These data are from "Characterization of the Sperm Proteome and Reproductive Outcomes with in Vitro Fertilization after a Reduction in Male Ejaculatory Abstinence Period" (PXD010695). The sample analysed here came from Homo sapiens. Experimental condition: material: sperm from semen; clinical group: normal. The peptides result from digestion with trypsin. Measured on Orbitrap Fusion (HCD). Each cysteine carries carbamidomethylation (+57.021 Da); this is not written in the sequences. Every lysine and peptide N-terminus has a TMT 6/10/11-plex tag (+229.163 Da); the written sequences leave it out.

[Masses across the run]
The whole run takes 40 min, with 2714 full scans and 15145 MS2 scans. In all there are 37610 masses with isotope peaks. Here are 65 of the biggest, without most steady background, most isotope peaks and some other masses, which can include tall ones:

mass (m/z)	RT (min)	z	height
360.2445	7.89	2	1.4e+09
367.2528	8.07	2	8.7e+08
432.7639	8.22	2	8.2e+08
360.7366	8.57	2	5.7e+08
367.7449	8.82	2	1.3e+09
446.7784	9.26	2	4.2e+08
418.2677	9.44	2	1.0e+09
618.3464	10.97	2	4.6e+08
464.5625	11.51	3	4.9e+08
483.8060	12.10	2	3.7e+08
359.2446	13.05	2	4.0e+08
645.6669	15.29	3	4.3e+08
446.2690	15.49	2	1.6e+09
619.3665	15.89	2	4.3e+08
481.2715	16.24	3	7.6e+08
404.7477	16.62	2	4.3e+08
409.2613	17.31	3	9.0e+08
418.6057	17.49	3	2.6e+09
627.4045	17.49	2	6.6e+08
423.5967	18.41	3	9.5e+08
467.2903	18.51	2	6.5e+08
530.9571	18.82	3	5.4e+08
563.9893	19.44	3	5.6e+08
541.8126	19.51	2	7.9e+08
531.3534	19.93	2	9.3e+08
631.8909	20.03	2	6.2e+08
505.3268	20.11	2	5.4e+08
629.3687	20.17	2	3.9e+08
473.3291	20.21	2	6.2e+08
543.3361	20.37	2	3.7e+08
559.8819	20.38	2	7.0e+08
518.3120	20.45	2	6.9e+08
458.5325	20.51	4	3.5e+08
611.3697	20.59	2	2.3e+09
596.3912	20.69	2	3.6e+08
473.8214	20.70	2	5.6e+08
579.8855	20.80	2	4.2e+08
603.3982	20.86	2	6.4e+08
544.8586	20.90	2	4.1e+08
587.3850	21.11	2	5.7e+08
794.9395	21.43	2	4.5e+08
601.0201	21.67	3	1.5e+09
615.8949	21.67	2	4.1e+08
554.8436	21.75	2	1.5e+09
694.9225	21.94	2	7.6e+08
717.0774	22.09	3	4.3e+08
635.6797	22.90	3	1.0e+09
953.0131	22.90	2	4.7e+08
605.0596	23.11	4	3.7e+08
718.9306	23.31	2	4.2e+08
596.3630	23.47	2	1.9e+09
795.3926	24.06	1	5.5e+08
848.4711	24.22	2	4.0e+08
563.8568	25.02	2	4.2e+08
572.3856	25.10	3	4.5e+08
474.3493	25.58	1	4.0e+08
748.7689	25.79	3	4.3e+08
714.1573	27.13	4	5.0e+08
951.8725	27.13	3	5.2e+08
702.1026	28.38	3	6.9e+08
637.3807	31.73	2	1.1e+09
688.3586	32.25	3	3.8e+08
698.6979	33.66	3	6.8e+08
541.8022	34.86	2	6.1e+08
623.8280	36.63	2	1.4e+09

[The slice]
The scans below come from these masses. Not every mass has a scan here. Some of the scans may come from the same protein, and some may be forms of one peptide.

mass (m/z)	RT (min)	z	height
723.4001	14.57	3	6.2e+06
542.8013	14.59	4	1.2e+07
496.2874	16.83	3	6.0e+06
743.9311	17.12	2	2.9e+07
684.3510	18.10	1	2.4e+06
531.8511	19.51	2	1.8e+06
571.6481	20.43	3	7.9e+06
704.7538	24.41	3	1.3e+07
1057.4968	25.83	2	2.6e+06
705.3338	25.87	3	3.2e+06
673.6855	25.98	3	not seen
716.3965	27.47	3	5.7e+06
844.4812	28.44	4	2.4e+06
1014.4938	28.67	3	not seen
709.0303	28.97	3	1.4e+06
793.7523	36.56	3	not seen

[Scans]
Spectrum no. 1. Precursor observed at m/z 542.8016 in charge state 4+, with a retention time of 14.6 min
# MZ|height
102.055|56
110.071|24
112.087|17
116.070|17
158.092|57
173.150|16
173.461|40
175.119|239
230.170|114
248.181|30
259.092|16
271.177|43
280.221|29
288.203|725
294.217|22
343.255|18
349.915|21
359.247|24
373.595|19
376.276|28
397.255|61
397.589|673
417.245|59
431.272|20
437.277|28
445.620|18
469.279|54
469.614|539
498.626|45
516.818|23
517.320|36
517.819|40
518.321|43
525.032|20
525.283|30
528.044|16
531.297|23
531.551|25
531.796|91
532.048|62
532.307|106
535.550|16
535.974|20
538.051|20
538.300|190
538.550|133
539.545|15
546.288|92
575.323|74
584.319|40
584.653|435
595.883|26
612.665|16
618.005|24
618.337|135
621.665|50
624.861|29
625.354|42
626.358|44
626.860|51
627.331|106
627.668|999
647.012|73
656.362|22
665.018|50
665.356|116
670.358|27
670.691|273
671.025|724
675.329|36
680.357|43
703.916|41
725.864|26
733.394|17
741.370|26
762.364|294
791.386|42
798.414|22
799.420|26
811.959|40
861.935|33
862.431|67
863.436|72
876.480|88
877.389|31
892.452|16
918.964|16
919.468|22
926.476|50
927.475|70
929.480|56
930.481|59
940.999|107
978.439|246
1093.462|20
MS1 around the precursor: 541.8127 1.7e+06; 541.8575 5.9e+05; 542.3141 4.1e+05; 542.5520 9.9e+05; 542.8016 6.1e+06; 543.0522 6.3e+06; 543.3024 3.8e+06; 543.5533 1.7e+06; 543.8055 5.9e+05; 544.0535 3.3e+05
Plausible peptides: {"KMKDTDSEEEIR": "99%"}
Marked peaks:
ion	m/z
Imm-E	102.055
Imm-R-NH3	112.087
y1-NH3	158.092
y1	175.119
tag ion	230.170
EE internal	259.092
y2-NH3	271.177
y2	288.203
b1²⁺	294.217
b3³⁺	359.247
b4³⁺	397.589
y3	417.245
b5³⁺	431.272
b6³⁺	469.614
b7³⁺	498.626
prec-H2O⁴⁺	538.300
prec-NH3⁴⁺	538.550
y4	546.288
b9³⁺	584.653
b4²⁺	595.883
b10³⁺	627.668
b11³⁺	665.356
y5	675.329
b6²⁺	703.916
y10²⁺	725.864
y6	762.364
y11²⁺	791.386
b8²⁺	811.959
b9²⁺	876.480
y7	877.389
b10²⁺	940.999
y8	978.439
y9	1093.462

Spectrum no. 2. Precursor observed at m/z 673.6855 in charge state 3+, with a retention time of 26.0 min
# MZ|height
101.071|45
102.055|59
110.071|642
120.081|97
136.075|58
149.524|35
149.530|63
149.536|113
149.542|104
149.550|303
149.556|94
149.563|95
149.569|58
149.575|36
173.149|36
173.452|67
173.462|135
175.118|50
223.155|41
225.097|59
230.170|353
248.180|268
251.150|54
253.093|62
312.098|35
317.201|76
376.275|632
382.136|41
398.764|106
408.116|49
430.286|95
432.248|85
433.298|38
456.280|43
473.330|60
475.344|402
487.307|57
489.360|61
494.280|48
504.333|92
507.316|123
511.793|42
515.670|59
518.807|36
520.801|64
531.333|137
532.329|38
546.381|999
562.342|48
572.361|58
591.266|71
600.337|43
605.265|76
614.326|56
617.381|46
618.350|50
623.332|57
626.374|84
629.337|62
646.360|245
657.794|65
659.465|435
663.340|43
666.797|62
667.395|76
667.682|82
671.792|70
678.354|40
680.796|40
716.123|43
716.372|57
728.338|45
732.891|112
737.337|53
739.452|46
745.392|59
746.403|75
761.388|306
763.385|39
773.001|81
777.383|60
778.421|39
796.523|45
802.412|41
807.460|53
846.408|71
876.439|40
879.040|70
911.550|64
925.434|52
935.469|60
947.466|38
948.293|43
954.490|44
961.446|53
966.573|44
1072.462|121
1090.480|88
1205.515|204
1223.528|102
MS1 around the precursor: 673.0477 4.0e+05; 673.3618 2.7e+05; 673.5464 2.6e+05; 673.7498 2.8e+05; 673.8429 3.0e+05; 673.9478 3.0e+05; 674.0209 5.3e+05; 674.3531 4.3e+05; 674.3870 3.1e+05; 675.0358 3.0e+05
Plausible peptides: unassigned

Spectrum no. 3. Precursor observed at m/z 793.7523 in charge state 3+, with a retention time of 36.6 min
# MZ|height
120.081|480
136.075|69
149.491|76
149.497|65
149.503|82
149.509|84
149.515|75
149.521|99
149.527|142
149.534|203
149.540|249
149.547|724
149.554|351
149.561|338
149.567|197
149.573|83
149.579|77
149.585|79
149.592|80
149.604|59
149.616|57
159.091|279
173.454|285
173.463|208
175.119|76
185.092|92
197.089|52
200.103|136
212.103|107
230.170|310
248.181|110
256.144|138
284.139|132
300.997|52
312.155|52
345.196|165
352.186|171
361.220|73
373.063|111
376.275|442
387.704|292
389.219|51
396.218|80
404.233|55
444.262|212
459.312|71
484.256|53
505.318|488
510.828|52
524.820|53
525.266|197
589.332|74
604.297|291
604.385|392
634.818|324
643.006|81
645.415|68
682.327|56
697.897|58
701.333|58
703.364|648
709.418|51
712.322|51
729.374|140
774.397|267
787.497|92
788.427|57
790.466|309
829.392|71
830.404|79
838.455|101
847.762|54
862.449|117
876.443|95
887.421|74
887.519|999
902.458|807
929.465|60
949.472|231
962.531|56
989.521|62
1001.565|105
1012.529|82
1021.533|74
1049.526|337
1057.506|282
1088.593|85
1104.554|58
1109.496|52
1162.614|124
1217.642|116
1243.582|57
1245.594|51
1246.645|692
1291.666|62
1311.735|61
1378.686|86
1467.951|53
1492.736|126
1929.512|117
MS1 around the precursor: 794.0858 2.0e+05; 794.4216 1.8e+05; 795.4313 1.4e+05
Plausible peptides: {"N[+0.9840]GMAVAQFLESNPWVEK": "99%"}
Marked peaks:
ion	m/z
Imm-F	120.081
Imm-W	159.091
AQ internal	200.103
NP internal	212.103
tag ion	230.170
PW-CO internal	256.144
PW internal	284.139
b1	345.196
y1	376.275
QFL internal	389.219
y5²⁺	444.262
y2	505.318
b4	604.297
y3	604.385
b5	703.364
b6	774.397
y4	790.466
y5	887.519
b7	902.458
y15²⁺	989.521
y6	1001.565
a8	1021.533
b8	1049.526
y7	1088.593
b9	1162.614
y8	1217.642
b10	1291.666
b11	1378.686
b12	1492.736

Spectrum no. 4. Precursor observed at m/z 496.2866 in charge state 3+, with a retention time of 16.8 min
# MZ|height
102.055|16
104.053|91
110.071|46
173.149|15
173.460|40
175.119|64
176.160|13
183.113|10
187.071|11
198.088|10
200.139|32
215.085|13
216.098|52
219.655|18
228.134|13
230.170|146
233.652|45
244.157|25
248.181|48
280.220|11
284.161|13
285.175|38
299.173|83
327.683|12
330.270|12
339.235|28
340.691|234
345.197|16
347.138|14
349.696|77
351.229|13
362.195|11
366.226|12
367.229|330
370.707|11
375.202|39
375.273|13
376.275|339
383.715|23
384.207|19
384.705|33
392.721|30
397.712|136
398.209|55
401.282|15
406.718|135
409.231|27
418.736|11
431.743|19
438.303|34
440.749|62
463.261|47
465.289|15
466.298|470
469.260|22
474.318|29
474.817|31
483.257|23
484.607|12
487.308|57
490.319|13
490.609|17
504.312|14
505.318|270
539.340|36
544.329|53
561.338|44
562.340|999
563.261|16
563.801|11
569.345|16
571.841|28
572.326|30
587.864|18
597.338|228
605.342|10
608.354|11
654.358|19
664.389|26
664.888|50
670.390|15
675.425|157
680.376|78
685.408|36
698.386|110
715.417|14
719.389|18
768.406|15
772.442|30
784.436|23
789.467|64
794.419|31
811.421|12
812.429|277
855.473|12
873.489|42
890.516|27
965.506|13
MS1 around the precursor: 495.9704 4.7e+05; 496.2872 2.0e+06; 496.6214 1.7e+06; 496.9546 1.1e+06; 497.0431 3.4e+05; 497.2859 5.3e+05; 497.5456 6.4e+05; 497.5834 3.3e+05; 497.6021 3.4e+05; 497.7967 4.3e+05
Plausible peptides: {"HVMTNLGEK": "99%"}
Marked peaks:
ion	m/z
Imm-E	102.055
Imm-M	104.053
Imm-H	110.071
GE internal	187.071
TN-H2O internal	198.088
NL-CO internal	200.139
TN internal	216.098
NL internal	228.134
tag ion	230.170
b2²⁺	233.652
y2-H2O²⁺	244.157
b3²⁺	299.173
a1	339.235
b4-H2O²⁺	340.691
MTN internal	347.138
b4²⁺	349.696
b1	367.229
y1	376.275
b5-H2O²⁺	397.712
b5-NH3²⁺	398.209
b5²⁺	406.718
a2	438.303
b6²⁺	463.261
b2	466.298
b7-NH3²⁺	483.257
y2-H2O	487.308
prec-NH3³⁺	490.609
y2	505.318
y3-H2O	544.329
y3	562.340
a3	569.345
b3	597.338
a4	670.390
y4	675.425
b4-H2O	680.376
b4	698.386
y5-NH3	772.442
a5	784.436
y5	789.467
b5-H2O	794.419
b5	812.429
y6-NH3	873.489
y6	890.516
b7-NH3	965.506

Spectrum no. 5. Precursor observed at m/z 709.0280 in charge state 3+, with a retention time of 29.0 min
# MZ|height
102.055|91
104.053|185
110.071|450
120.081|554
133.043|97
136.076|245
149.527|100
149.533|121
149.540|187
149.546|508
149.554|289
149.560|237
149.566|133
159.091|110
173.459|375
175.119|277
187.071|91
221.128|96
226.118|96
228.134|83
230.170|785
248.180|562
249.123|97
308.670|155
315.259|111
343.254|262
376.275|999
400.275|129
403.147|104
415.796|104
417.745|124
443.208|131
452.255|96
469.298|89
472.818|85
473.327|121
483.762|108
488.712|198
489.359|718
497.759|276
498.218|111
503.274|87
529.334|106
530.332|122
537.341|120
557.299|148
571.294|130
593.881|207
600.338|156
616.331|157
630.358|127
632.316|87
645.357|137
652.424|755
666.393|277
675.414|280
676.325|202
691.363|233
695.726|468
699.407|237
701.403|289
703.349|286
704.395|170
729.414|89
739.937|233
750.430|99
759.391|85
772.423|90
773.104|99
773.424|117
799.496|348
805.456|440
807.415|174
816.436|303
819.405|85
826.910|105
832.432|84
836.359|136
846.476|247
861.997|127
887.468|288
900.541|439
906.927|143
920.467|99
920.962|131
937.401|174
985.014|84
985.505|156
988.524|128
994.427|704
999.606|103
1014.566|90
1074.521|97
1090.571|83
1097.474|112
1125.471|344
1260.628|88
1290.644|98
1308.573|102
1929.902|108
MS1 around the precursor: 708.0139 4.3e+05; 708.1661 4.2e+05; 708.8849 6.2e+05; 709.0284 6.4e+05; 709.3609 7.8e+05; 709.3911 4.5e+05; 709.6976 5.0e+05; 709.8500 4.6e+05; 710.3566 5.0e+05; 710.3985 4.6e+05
Plausible peptides: {"QCTGCTGMVTFYIK isolated at M+1": "99%"}
Marked peaks:
ion	m/z
Imm-M	104.053
Imm-F	120.081
Imm-C(cam)	133.043
Imm-Y	136.076
tag ion	230.170
y1	376.275
y2	489.359
y3	652.424
b4	676.325
y4	799.496
b5	836.359
y5	900.541
b6	937.401
b7	994.427
y6	999.606
a8	1097.474
b8	1125.471

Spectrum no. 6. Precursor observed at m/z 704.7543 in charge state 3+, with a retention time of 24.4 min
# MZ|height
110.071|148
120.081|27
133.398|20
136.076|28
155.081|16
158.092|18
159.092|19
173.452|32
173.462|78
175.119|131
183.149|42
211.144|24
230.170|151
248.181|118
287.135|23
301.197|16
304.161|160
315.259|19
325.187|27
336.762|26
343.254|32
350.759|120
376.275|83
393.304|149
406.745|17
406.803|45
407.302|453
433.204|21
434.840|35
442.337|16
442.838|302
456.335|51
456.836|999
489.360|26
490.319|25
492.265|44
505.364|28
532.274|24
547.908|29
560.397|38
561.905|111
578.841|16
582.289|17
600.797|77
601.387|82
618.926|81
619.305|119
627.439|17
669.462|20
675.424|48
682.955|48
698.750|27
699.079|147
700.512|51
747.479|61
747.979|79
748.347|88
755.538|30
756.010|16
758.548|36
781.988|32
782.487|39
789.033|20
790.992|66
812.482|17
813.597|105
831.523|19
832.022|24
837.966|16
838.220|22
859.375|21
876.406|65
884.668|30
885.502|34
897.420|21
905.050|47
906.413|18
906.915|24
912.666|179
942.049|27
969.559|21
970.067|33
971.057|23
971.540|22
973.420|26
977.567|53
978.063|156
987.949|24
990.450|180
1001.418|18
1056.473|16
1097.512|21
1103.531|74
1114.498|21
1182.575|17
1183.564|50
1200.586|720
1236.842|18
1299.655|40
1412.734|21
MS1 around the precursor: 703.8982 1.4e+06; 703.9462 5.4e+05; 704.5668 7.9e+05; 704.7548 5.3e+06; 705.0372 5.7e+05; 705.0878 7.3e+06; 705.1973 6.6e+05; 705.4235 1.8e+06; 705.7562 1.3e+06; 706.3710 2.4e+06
Plausible peptides: {"LKLVPLNQESVEER": "99%"}
Marked peaks:
ion	m/z
y1-NH3	158.092
y1	175.119
PL-CO internal	183.149
PL internal	211.144
tag ion	230.170
y2-NH3	287.135
y2	304.161
a1	315.259
PLN internal	325.187
b1	343.254
b2²⁺	350.759
b3²⁺	407.302
y3	433.204
b4²⁺	456.836
b5²⁺	505.364
y4	532.274
b6²⁺	561.905
PLNQE internal	582.289
y10²⁺	600.797
b7²⁺	618.926
y5	619.305
b8²⁺	682.955
prec-H2O³⁺	698.750
prec-NH3³⁺	699.079
b2	700.512
b9²⁺	747.479
b9²⁺ 13C	747.979
y6	748.347
b10-H2O²⁺	781.988
b10-NH3²⁺	782.487
b10²⁺	790.992
b3	813.597
b11-H2O²⁺	831.523
b11-H2O²⁺ 13C	832.022
y7-NH3	859.375
y7	876.406
a4	884.668
y13²⁺	885.502
b12²⁺	905.050
b4	912.666
y8-NH3	973.420
y8	990.450
y9	1103.531
y10-H2O	1182.575
y10-NH3	1183.564
y10	1200.586
b7	1236.842
y11	1299.655
y12	1412.734

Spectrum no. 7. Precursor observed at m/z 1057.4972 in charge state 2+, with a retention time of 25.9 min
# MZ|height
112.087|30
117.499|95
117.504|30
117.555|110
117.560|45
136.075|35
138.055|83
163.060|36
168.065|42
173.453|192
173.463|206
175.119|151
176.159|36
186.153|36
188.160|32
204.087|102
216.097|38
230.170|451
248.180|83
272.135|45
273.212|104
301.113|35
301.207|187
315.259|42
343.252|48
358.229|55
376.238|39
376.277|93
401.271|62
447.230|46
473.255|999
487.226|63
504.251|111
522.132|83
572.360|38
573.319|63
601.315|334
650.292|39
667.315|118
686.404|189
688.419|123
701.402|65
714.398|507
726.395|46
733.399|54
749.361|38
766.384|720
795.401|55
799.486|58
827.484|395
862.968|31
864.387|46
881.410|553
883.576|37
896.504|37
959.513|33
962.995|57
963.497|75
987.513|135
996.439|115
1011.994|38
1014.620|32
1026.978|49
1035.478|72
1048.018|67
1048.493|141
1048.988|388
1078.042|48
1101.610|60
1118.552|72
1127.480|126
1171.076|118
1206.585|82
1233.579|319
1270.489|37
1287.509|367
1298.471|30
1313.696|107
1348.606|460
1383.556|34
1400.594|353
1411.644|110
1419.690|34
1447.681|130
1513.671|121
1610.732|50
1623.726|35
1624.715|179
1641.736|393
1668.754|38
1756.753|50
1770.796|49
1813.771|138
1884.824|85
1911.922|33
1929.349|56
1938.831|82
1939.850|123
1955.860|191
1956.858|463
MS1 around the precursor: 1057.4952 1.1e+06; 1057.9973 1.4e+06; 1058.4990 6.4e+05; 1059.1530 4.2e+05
Plausible peptides: {"AGDQIICMDDVYGGTNR": "99%"}
Marked peaks:
ion	m/z
Imm-R-NH3	112.087
Imm-Y	136.075
y1	175.119
TN internal	216.097
tag ion	230.170
y2-NH3	272.135
a1	273.212
GDQ internal	301.113
b1	301.207
b2	358.229
y4	447.230
b3	473.255
y5-NH3	487.226
y5	504.251
CMDD internal	522.132
a4	573.319
b4	601.315
y6-NH3	650.292
y6	667.315
a5	686.404
b5	714.398
y7-NH3	749.361
y7	766.384
a6	799.486
b6	827.484
y8-NH3	864.387
y8	881.410
a7	959.513
b7	987.513
y9	996.439
prec-H2O²⁺	1048.493
prec-NH3²⁺	1048.988
b8	1118.552
y10	1127.480
b9	1233.579
y11-NH3	1270.489
y11	1287.509
b10	1348.606
y12-NH3	1383.556
y12	1400.594
b11	1447.681
y13	1513.671
b12	1610.732
y14-H2O	1623.726
y14-NH3	1624.715
y14	1641.736
y15	1756.753
y16	1813.771

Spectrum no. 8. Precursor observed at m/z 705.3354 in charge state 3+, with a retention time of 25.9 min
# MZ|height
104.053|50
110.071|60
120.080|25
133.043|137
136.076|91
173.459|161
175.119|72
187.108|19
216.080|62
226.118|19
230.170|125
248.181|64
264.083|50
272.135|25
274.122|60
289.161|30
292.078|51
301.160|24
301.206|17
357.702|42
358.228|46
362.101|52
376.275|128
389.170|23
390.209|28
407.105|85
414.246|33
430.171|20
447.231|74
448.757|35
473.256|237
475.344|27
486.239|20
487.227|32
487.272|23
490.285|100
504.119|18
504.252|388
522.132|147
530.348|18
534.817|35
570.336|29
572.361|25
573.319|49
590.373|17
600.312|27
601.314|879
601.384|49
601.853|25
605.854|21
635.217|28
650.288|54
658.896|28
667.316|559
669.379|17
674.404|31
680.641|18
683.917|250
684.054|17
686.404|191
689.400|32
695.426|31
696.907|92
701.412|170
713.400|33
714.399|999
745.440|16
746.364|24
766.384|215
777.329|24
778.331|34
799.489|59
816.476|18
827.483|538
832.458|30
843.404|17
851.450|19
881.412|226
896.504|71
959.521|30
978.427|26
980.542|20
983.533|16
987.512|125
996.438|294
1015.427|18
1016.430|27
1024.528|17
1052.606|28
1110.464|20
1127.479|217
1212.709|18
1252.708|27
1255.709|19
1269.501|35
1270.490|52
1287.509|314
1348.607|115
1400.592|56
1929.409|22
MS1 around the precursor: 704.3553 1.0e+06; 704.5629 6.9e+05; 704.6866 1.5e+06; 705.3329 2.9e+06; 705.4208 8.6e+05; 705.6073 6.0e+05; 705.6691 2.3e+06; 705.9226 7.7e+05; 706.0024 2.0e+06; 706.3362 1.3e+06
Same neutral mass as scan 7, in a different charge state and at about the same time. Shared peaks include scan 7's y5, y6, y7, y8, y9, y10, y11 and y12.
Plausible peptides: {"AGDQIICMDDVYGGTNR": "99%"}
Marked peaks:
ion	m/z
Imm-M	104.053
Imm-C(cam)	133.043
Imm-Y	136.076
y1	175.119
tag ion	230.170
CM-CO internal	264.083
y2-NH3	272.135
IC internal	274.122
y2	289.161
CM internal	292.078
b1	301.206
b2	358.228
MDD internal	362.101
y3	390.209
CMD internal	407.105
y4	447.231
b3	473.256
y5-H2O	486.239
y5-NH3	487.227
y5	504.252
CMDD internal	522.132
a4	573.319
b4	601.314
y6-NH3	650.288
y6	667.316
a5	686.404
b5	714.399
y7	766.384
a6	799.489
b6	827.483
y8	881.412
a7	959.521
y9-H2O	978.427
b7	987.512
y9	996.438
y10	1127.479
y11-H2O	1269.501
y11-NH3	1270.490
y11	1287.509
b10	1348.607
y12	1400.592

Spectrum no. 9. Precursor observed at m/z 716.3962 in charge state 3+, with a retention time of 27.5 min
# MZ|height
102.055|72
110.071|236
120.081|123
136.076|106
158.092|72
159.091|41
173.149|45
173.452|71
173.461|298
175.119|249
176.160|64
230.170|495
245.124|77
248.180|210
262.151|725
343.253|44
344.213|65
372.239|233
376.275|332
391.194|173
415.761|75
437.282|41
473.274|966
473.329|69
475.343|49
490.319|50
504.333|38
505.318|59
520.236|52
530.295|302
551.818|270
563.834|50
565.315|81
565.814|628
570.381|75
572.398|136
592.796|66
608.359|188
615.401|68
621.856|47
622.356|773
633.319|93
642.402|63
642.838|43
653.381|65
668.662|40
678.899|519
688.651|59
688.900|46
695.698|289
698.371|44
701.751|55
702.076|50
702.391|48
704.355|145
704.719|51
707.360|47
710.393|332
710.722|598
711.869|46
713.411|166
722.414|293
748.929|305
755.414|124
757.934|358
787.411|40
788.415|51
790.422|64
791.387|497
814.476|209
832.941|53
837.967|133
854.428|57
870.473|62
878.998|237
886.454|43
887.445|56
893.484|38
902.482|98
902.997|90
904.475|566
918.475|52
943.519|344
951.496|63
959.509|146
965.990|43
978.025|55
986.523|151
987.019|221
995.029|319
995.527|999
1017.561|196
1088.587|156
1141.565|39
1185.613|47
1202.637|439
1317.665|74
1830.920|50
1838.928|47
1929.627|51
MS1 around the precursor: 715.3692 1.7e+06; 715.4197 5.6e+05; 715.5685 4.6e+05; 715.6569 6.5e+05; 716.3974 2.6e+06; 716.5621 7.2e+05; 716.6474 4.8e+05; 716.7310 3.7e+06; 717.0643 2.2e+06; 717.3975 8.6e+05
Plausible peptides: {"NEKDNALLSAIEESR": "99%"}
Marked peaks:
ion	m/z
Imm-E	102.055
y1-NH3	158.092
y1	175.119
tag ion	230.170
y2-NH3	245.124
y2	262.151
b1	344.213
y3	391.194
b3²⁺	415.761
b4²⁺	473.274
y4	520.236
b5²⁺	530.295
b6²⁺	565.814
b7²⁺	622.356
y5	633.319
b8²⁺	678.899
y6	704.355
prec-H2O³⁺	710.393
prec-NH3³⁺	710.722
b9-H2O²⁺	713.411
b9²⁺	722.414
b10-H2O²⁺	748.929
b10²⁺	757.934
y7	791.387
b11²⁺	814.476
y13²⁺	837.967
b12²⁺	878.998
y8-NH3	887.445
y14-H2O²⁺	893.484
y14²⁺	902.482
y8	904.475
b13²⁺	943.519
b14-H2O²⁺	978.025
y9	1017.561
y10	1088.587
y11-NH3	1185.613
y11	1202.637
y12	1317.665

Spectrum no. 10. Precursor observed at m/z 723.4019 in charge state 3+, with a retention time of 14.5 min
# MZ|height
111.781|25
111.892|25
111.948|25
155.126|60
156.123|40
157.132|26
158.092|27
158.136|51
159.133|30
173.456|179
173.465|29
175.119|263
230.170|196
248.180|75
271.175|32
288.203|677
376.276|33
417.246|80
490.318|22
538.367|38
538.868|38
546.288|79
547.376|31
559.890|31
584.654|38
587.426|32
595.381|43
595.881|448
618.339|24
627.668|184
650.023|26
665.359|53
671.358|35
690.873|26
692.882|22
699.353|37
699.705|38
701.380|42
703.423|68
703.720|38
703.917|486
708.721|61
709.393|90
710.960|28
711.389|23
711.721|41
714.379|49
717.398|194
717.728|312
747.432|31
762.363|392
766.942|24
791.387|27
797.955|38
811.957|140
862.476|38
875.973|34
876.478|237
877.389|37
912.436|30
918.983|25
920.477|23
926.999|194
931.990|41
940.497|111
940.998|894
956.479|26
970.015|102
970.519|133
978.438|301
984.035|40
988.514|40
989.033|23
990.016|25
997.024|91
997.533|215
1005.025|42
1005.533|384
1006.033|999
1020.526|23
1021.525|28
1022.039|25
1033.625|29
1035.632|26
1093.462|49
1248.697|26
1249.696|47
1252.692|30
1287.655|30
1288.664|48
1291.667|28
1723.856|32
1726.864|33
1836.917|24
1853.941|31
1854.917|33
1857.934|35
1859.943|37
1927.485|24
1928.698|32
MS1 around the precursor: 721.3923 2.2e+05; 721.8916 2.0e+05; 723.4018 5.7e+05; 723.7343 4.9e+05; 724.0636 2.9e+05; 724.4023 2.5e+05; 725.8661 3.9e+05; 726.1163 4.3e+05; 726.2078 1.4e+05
Same neutral mass as scan 1, in a different charge state and at about the same time. Shared peaks include that scan's y2, y3, y4, y6, y7, y8, y9 and y11²⁺.
Plausible peptides: {"KMKDTDSEEEIR": "99%"}
Marked peaks:
ion	m/z
y1-NH3	158.092
y1	175.119
tag ion	230.170
y2-NH3	271.175
y2	288.203
y3	417.246
b3²⁺	538.367
b3²⁺ 13C	538.868
y4	546.288
b1	587.426
b4²⁺	595.881
b6²⁺	703.917
prec-H2O³⁺	717.398
prec-NH3³⁺	717.728
b7²⁺	747.432
y6	762.363
y11²⁺	791.387
b8²⁺	811.957
b9²⁺	876.478
y7	877.389
b10-H2O²⁺	931.990
b10²⁺	940.998
y8	978.438
b11-NH3²⁺	989.033
b11²⁺	997.533
y9	1093.462

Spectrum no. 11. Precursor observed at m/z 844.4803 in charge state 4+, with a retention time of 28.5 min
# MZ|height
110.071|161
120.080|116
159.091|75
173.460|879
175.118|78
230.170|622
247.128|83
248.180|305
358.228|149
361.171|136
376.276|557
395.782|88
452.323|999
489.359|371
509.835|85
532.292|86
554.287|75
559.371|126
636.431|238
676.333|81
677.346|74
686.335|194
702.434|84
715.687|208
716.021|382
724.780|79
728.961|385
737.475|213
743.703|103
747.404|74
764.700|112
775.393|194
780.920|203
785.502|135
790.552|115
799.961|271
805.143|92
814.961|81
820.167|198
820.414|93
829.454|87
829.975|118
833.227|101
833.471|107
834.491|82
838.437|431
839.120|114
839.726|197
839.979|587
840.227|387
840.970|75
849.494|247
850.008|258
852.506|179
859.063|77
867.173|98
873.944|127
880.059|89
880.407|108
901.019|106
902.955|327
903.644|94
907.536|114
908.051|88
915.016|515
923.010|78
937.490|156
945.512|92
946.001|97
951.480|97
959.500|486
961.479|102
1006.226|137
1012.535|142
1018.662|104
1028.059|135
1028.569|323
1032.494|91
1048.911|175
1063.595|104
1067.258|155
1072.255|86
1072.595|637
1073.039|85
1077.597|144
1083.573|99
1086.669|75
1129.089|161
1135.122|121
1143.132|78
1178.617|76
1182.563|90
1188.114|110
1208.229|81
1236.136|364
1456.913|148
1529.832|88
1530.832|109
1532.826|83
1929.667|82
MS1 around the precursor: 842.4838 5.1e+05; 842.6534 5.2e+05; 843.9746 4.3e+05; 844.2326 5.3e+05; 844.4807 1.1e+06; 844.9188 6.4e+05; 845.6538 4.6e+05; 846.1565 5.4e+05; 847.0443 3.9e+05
Plausible peptides: {"QCTGVWNQKDELPIEVDLGKK isolated at M+1": "99%"}
Marked peaks:
ion	m/z
Imm-W	159.091
tag ion	230.170
b1	358.228
y1	376.276
y3²⁺	395.782
y4²⁺	452.323
y5²⁺	509.835
y6²⁺	559.371
b4	676.333
y9²⁺	728.961
a5	747.404
b5	775.393
b9²⁺	780.920
y10²⁺	785.502
y3	790.552
y15³⁺	805.143
b10²⁺	838.437
prec-H2O⁴⁺	839.726
prec-NH3⁴⁺	839.979
prec-NH3⁴⁺ 13C	840.227
y16³⁺	867.173
b11²⁺	902.955
y4	903.644
y12²⁺	907.536
b12²⁺	959.500
b6	961.479
y20³⁺	1006.226
y5	1018.662
b15²⁺	1129.089
b16²⁺	1178.617
b17²⁺	1236.136
y9	1456.913

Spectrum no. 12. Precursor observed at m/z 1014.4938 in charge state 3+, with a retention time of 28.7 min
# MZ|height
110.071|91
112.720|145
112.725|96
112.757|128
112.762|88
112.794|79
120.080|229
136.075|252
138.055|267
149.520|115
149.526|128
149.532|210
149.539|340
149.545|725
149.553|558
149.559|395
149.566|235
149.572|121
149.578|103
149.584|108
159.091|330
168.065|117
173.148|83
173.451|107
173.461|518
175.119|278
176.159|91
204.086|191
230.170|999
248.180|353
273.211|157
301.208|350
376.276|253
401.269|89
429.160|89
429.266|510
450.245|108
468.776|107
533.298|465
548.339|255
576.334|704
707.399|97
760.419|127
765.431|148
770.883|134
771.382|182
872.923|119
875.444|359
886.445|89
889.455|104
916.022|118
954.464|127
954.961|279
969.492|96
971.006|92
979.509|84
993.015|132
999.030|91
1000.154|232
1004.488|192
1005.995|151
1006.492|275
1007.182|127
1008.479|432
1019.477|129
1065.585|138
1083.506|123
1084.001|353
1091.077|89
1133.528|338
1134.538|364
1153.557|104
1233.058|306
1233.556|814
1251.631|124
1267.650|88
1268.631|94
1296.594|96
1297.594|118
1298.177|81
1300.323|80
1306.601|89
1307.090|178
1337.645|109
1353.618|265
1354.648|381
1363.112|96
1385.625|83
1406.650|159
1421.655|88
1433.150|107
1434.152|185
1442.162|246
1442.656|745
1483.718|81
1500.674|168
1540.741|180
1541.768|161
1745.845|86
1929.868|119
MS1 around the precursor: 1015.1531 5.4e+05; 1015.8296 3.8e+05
Plausible peptides: {"AQFPSDEEYGFWSSDEKEQFR isolated at M+1": "90%"}
Marked peaks:
ion	m/z
Imm-F	120.080
Imm-Y	136.075
Imm-W	159.091
y1	175.119
tag ion	230.170
a1	273.211
b1	301.208
a2	401.269
PSDE internal	429.160
b2	429.266
y3	450.245
y5²⁺	468.776
y6²⁺	533.298
a3	548.339
b3	576.334
b5	760.419
y10²⁺	770.883
y10²⁺ 13C	771.382
y12²⁺	872.923
b6	875.444
y13²⁺	954.464
y13²⁺ 13C	954.961
b7	1004.488
prec-NH3³⁺	1008.479
y6	1065.585
y15²⁺	1083.506
y15²⁺ 13C	1084.001
b8	1133.528
b8 13C	1134.538
y18²⁺	1233.058
y18²⁺ 13C	1233.556
y8	1267.650
b9	1296.594
y19-H2O²⁺	1297.594
y19²⁺	1306.601
y9-NH3	1337.645
b10	1353.618
b11	1500.674
y10	1540.741

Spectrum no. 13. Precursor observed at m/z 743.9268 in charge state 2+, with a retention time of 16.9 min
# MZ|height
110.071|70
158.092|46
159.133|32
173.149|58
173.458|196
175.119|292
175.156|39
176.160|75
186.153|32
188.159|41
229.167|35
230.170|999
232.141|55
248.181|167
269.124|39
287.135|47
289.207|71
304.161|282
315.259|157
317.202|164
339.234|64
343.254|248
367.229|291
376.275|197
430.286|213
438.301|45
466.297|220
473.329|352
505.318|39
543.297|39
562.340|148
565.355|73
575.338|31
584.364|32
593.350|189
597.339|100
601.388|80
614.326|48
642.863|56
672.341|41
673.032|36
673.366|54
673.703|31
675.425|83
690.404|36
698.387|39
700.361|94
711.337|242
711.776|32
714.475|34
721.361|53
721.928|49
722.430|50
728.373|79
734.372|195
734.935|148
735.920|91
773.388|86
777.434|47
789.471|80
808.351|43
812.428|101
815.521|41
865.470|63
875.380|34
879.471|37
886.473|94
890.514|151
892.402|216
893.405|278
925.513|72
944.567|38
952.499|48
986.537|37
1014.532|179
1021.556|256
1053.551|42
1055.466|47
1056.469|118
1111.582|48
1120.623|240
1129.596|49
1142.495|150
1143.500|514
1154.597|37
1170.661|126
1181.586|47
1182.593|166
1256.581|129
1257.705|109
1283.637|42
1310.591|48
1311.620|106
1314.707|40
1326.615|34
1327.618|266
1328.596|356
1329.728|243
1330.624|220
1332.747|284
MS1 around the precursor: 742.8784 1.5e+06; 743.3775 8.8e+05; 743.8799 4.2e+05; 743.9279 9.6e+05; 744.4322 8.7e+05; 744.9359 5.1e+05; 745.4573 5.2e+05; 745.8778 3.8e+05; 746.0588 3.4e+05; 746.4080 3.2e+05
The same neutral mass as scan 4, at another charge and at about the same time. Shared peaks include scan 4's b4, b5, y1, y2, y3, y4, y5 and y6.
Plausible peptides: {"HVMTNLGEK": "99%"}
Marked peaks:
ion	m/z
Imm-H	110.071
tag ion	230.170
a1	339.234
b1	367.229
y1	376.275
a2	438.301
b2	466.297
y2	505.318
y3	562.340
b3	597.339
y4	675.425
b4	698.387
y5	789.471
b5	812.428
y6	890.514
b6	925.513
y7	1021.556
b8	1111.582
y8	1120.623

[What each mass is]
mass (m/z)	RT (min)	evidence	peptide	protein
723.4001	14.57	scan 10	KMKDTDSEEEIR	CALM1
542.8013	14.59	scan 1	KMKDTDSEEEIR	CALM1
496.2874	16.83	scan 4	HVMTNLGEK	CALM1
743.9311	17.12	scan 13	HVMTNLGEK	CALM1
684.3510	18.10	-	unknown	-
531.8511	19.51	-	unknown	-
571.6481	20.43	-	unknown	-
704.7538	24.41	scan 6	LKLVPLNQESVEER	NUP93
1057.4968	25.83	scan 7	AGDQIICMDDVYGGTNR	CTH
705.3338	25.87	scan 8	AGDQIICMDDVYGGTNR	CTH
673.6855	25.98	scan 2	unknown	-
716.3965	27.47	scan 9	NEKDNALLSAIEESR	NUP93
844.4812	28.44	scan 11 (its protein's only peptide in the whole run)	QCTGVWNQKDELPIEVDLGKK isolated at M+1	RMND5A (rests on one peptide)
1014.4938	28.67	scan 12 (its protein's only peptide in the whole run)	AQFPSDEEYGFWSSDEKEQFR isolated at M+1	IPO13 (rests on one peptide)
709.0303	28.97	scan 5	QCTGCTGMVTFYIK isolated at M+1	CTH
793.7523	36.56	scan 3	N[+0.9840]GMAVAQFLESNPWVEK	CTH

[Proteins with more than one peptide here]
- Scans 1, 4, 10 and 13: 2 peptides of Calmodulin-1 (CALM1, P0DP23). These scans cover residues 76-87 and 108-116 of its 149 residues.
- Scans 3, 5, 7 and 8: 3 peptides of Cystathionine gamma-lyase (CTH, P32929). These scans cover residues 103-119, 272-288 and 306-319 of its 405 residues.
- Scans 6 and 9: 2 peptides of Nuclear pore complex protein Nup93 (NUP93, Q8N1F7). These scans cover residues 104-118 and 717-730 of its 819 residues.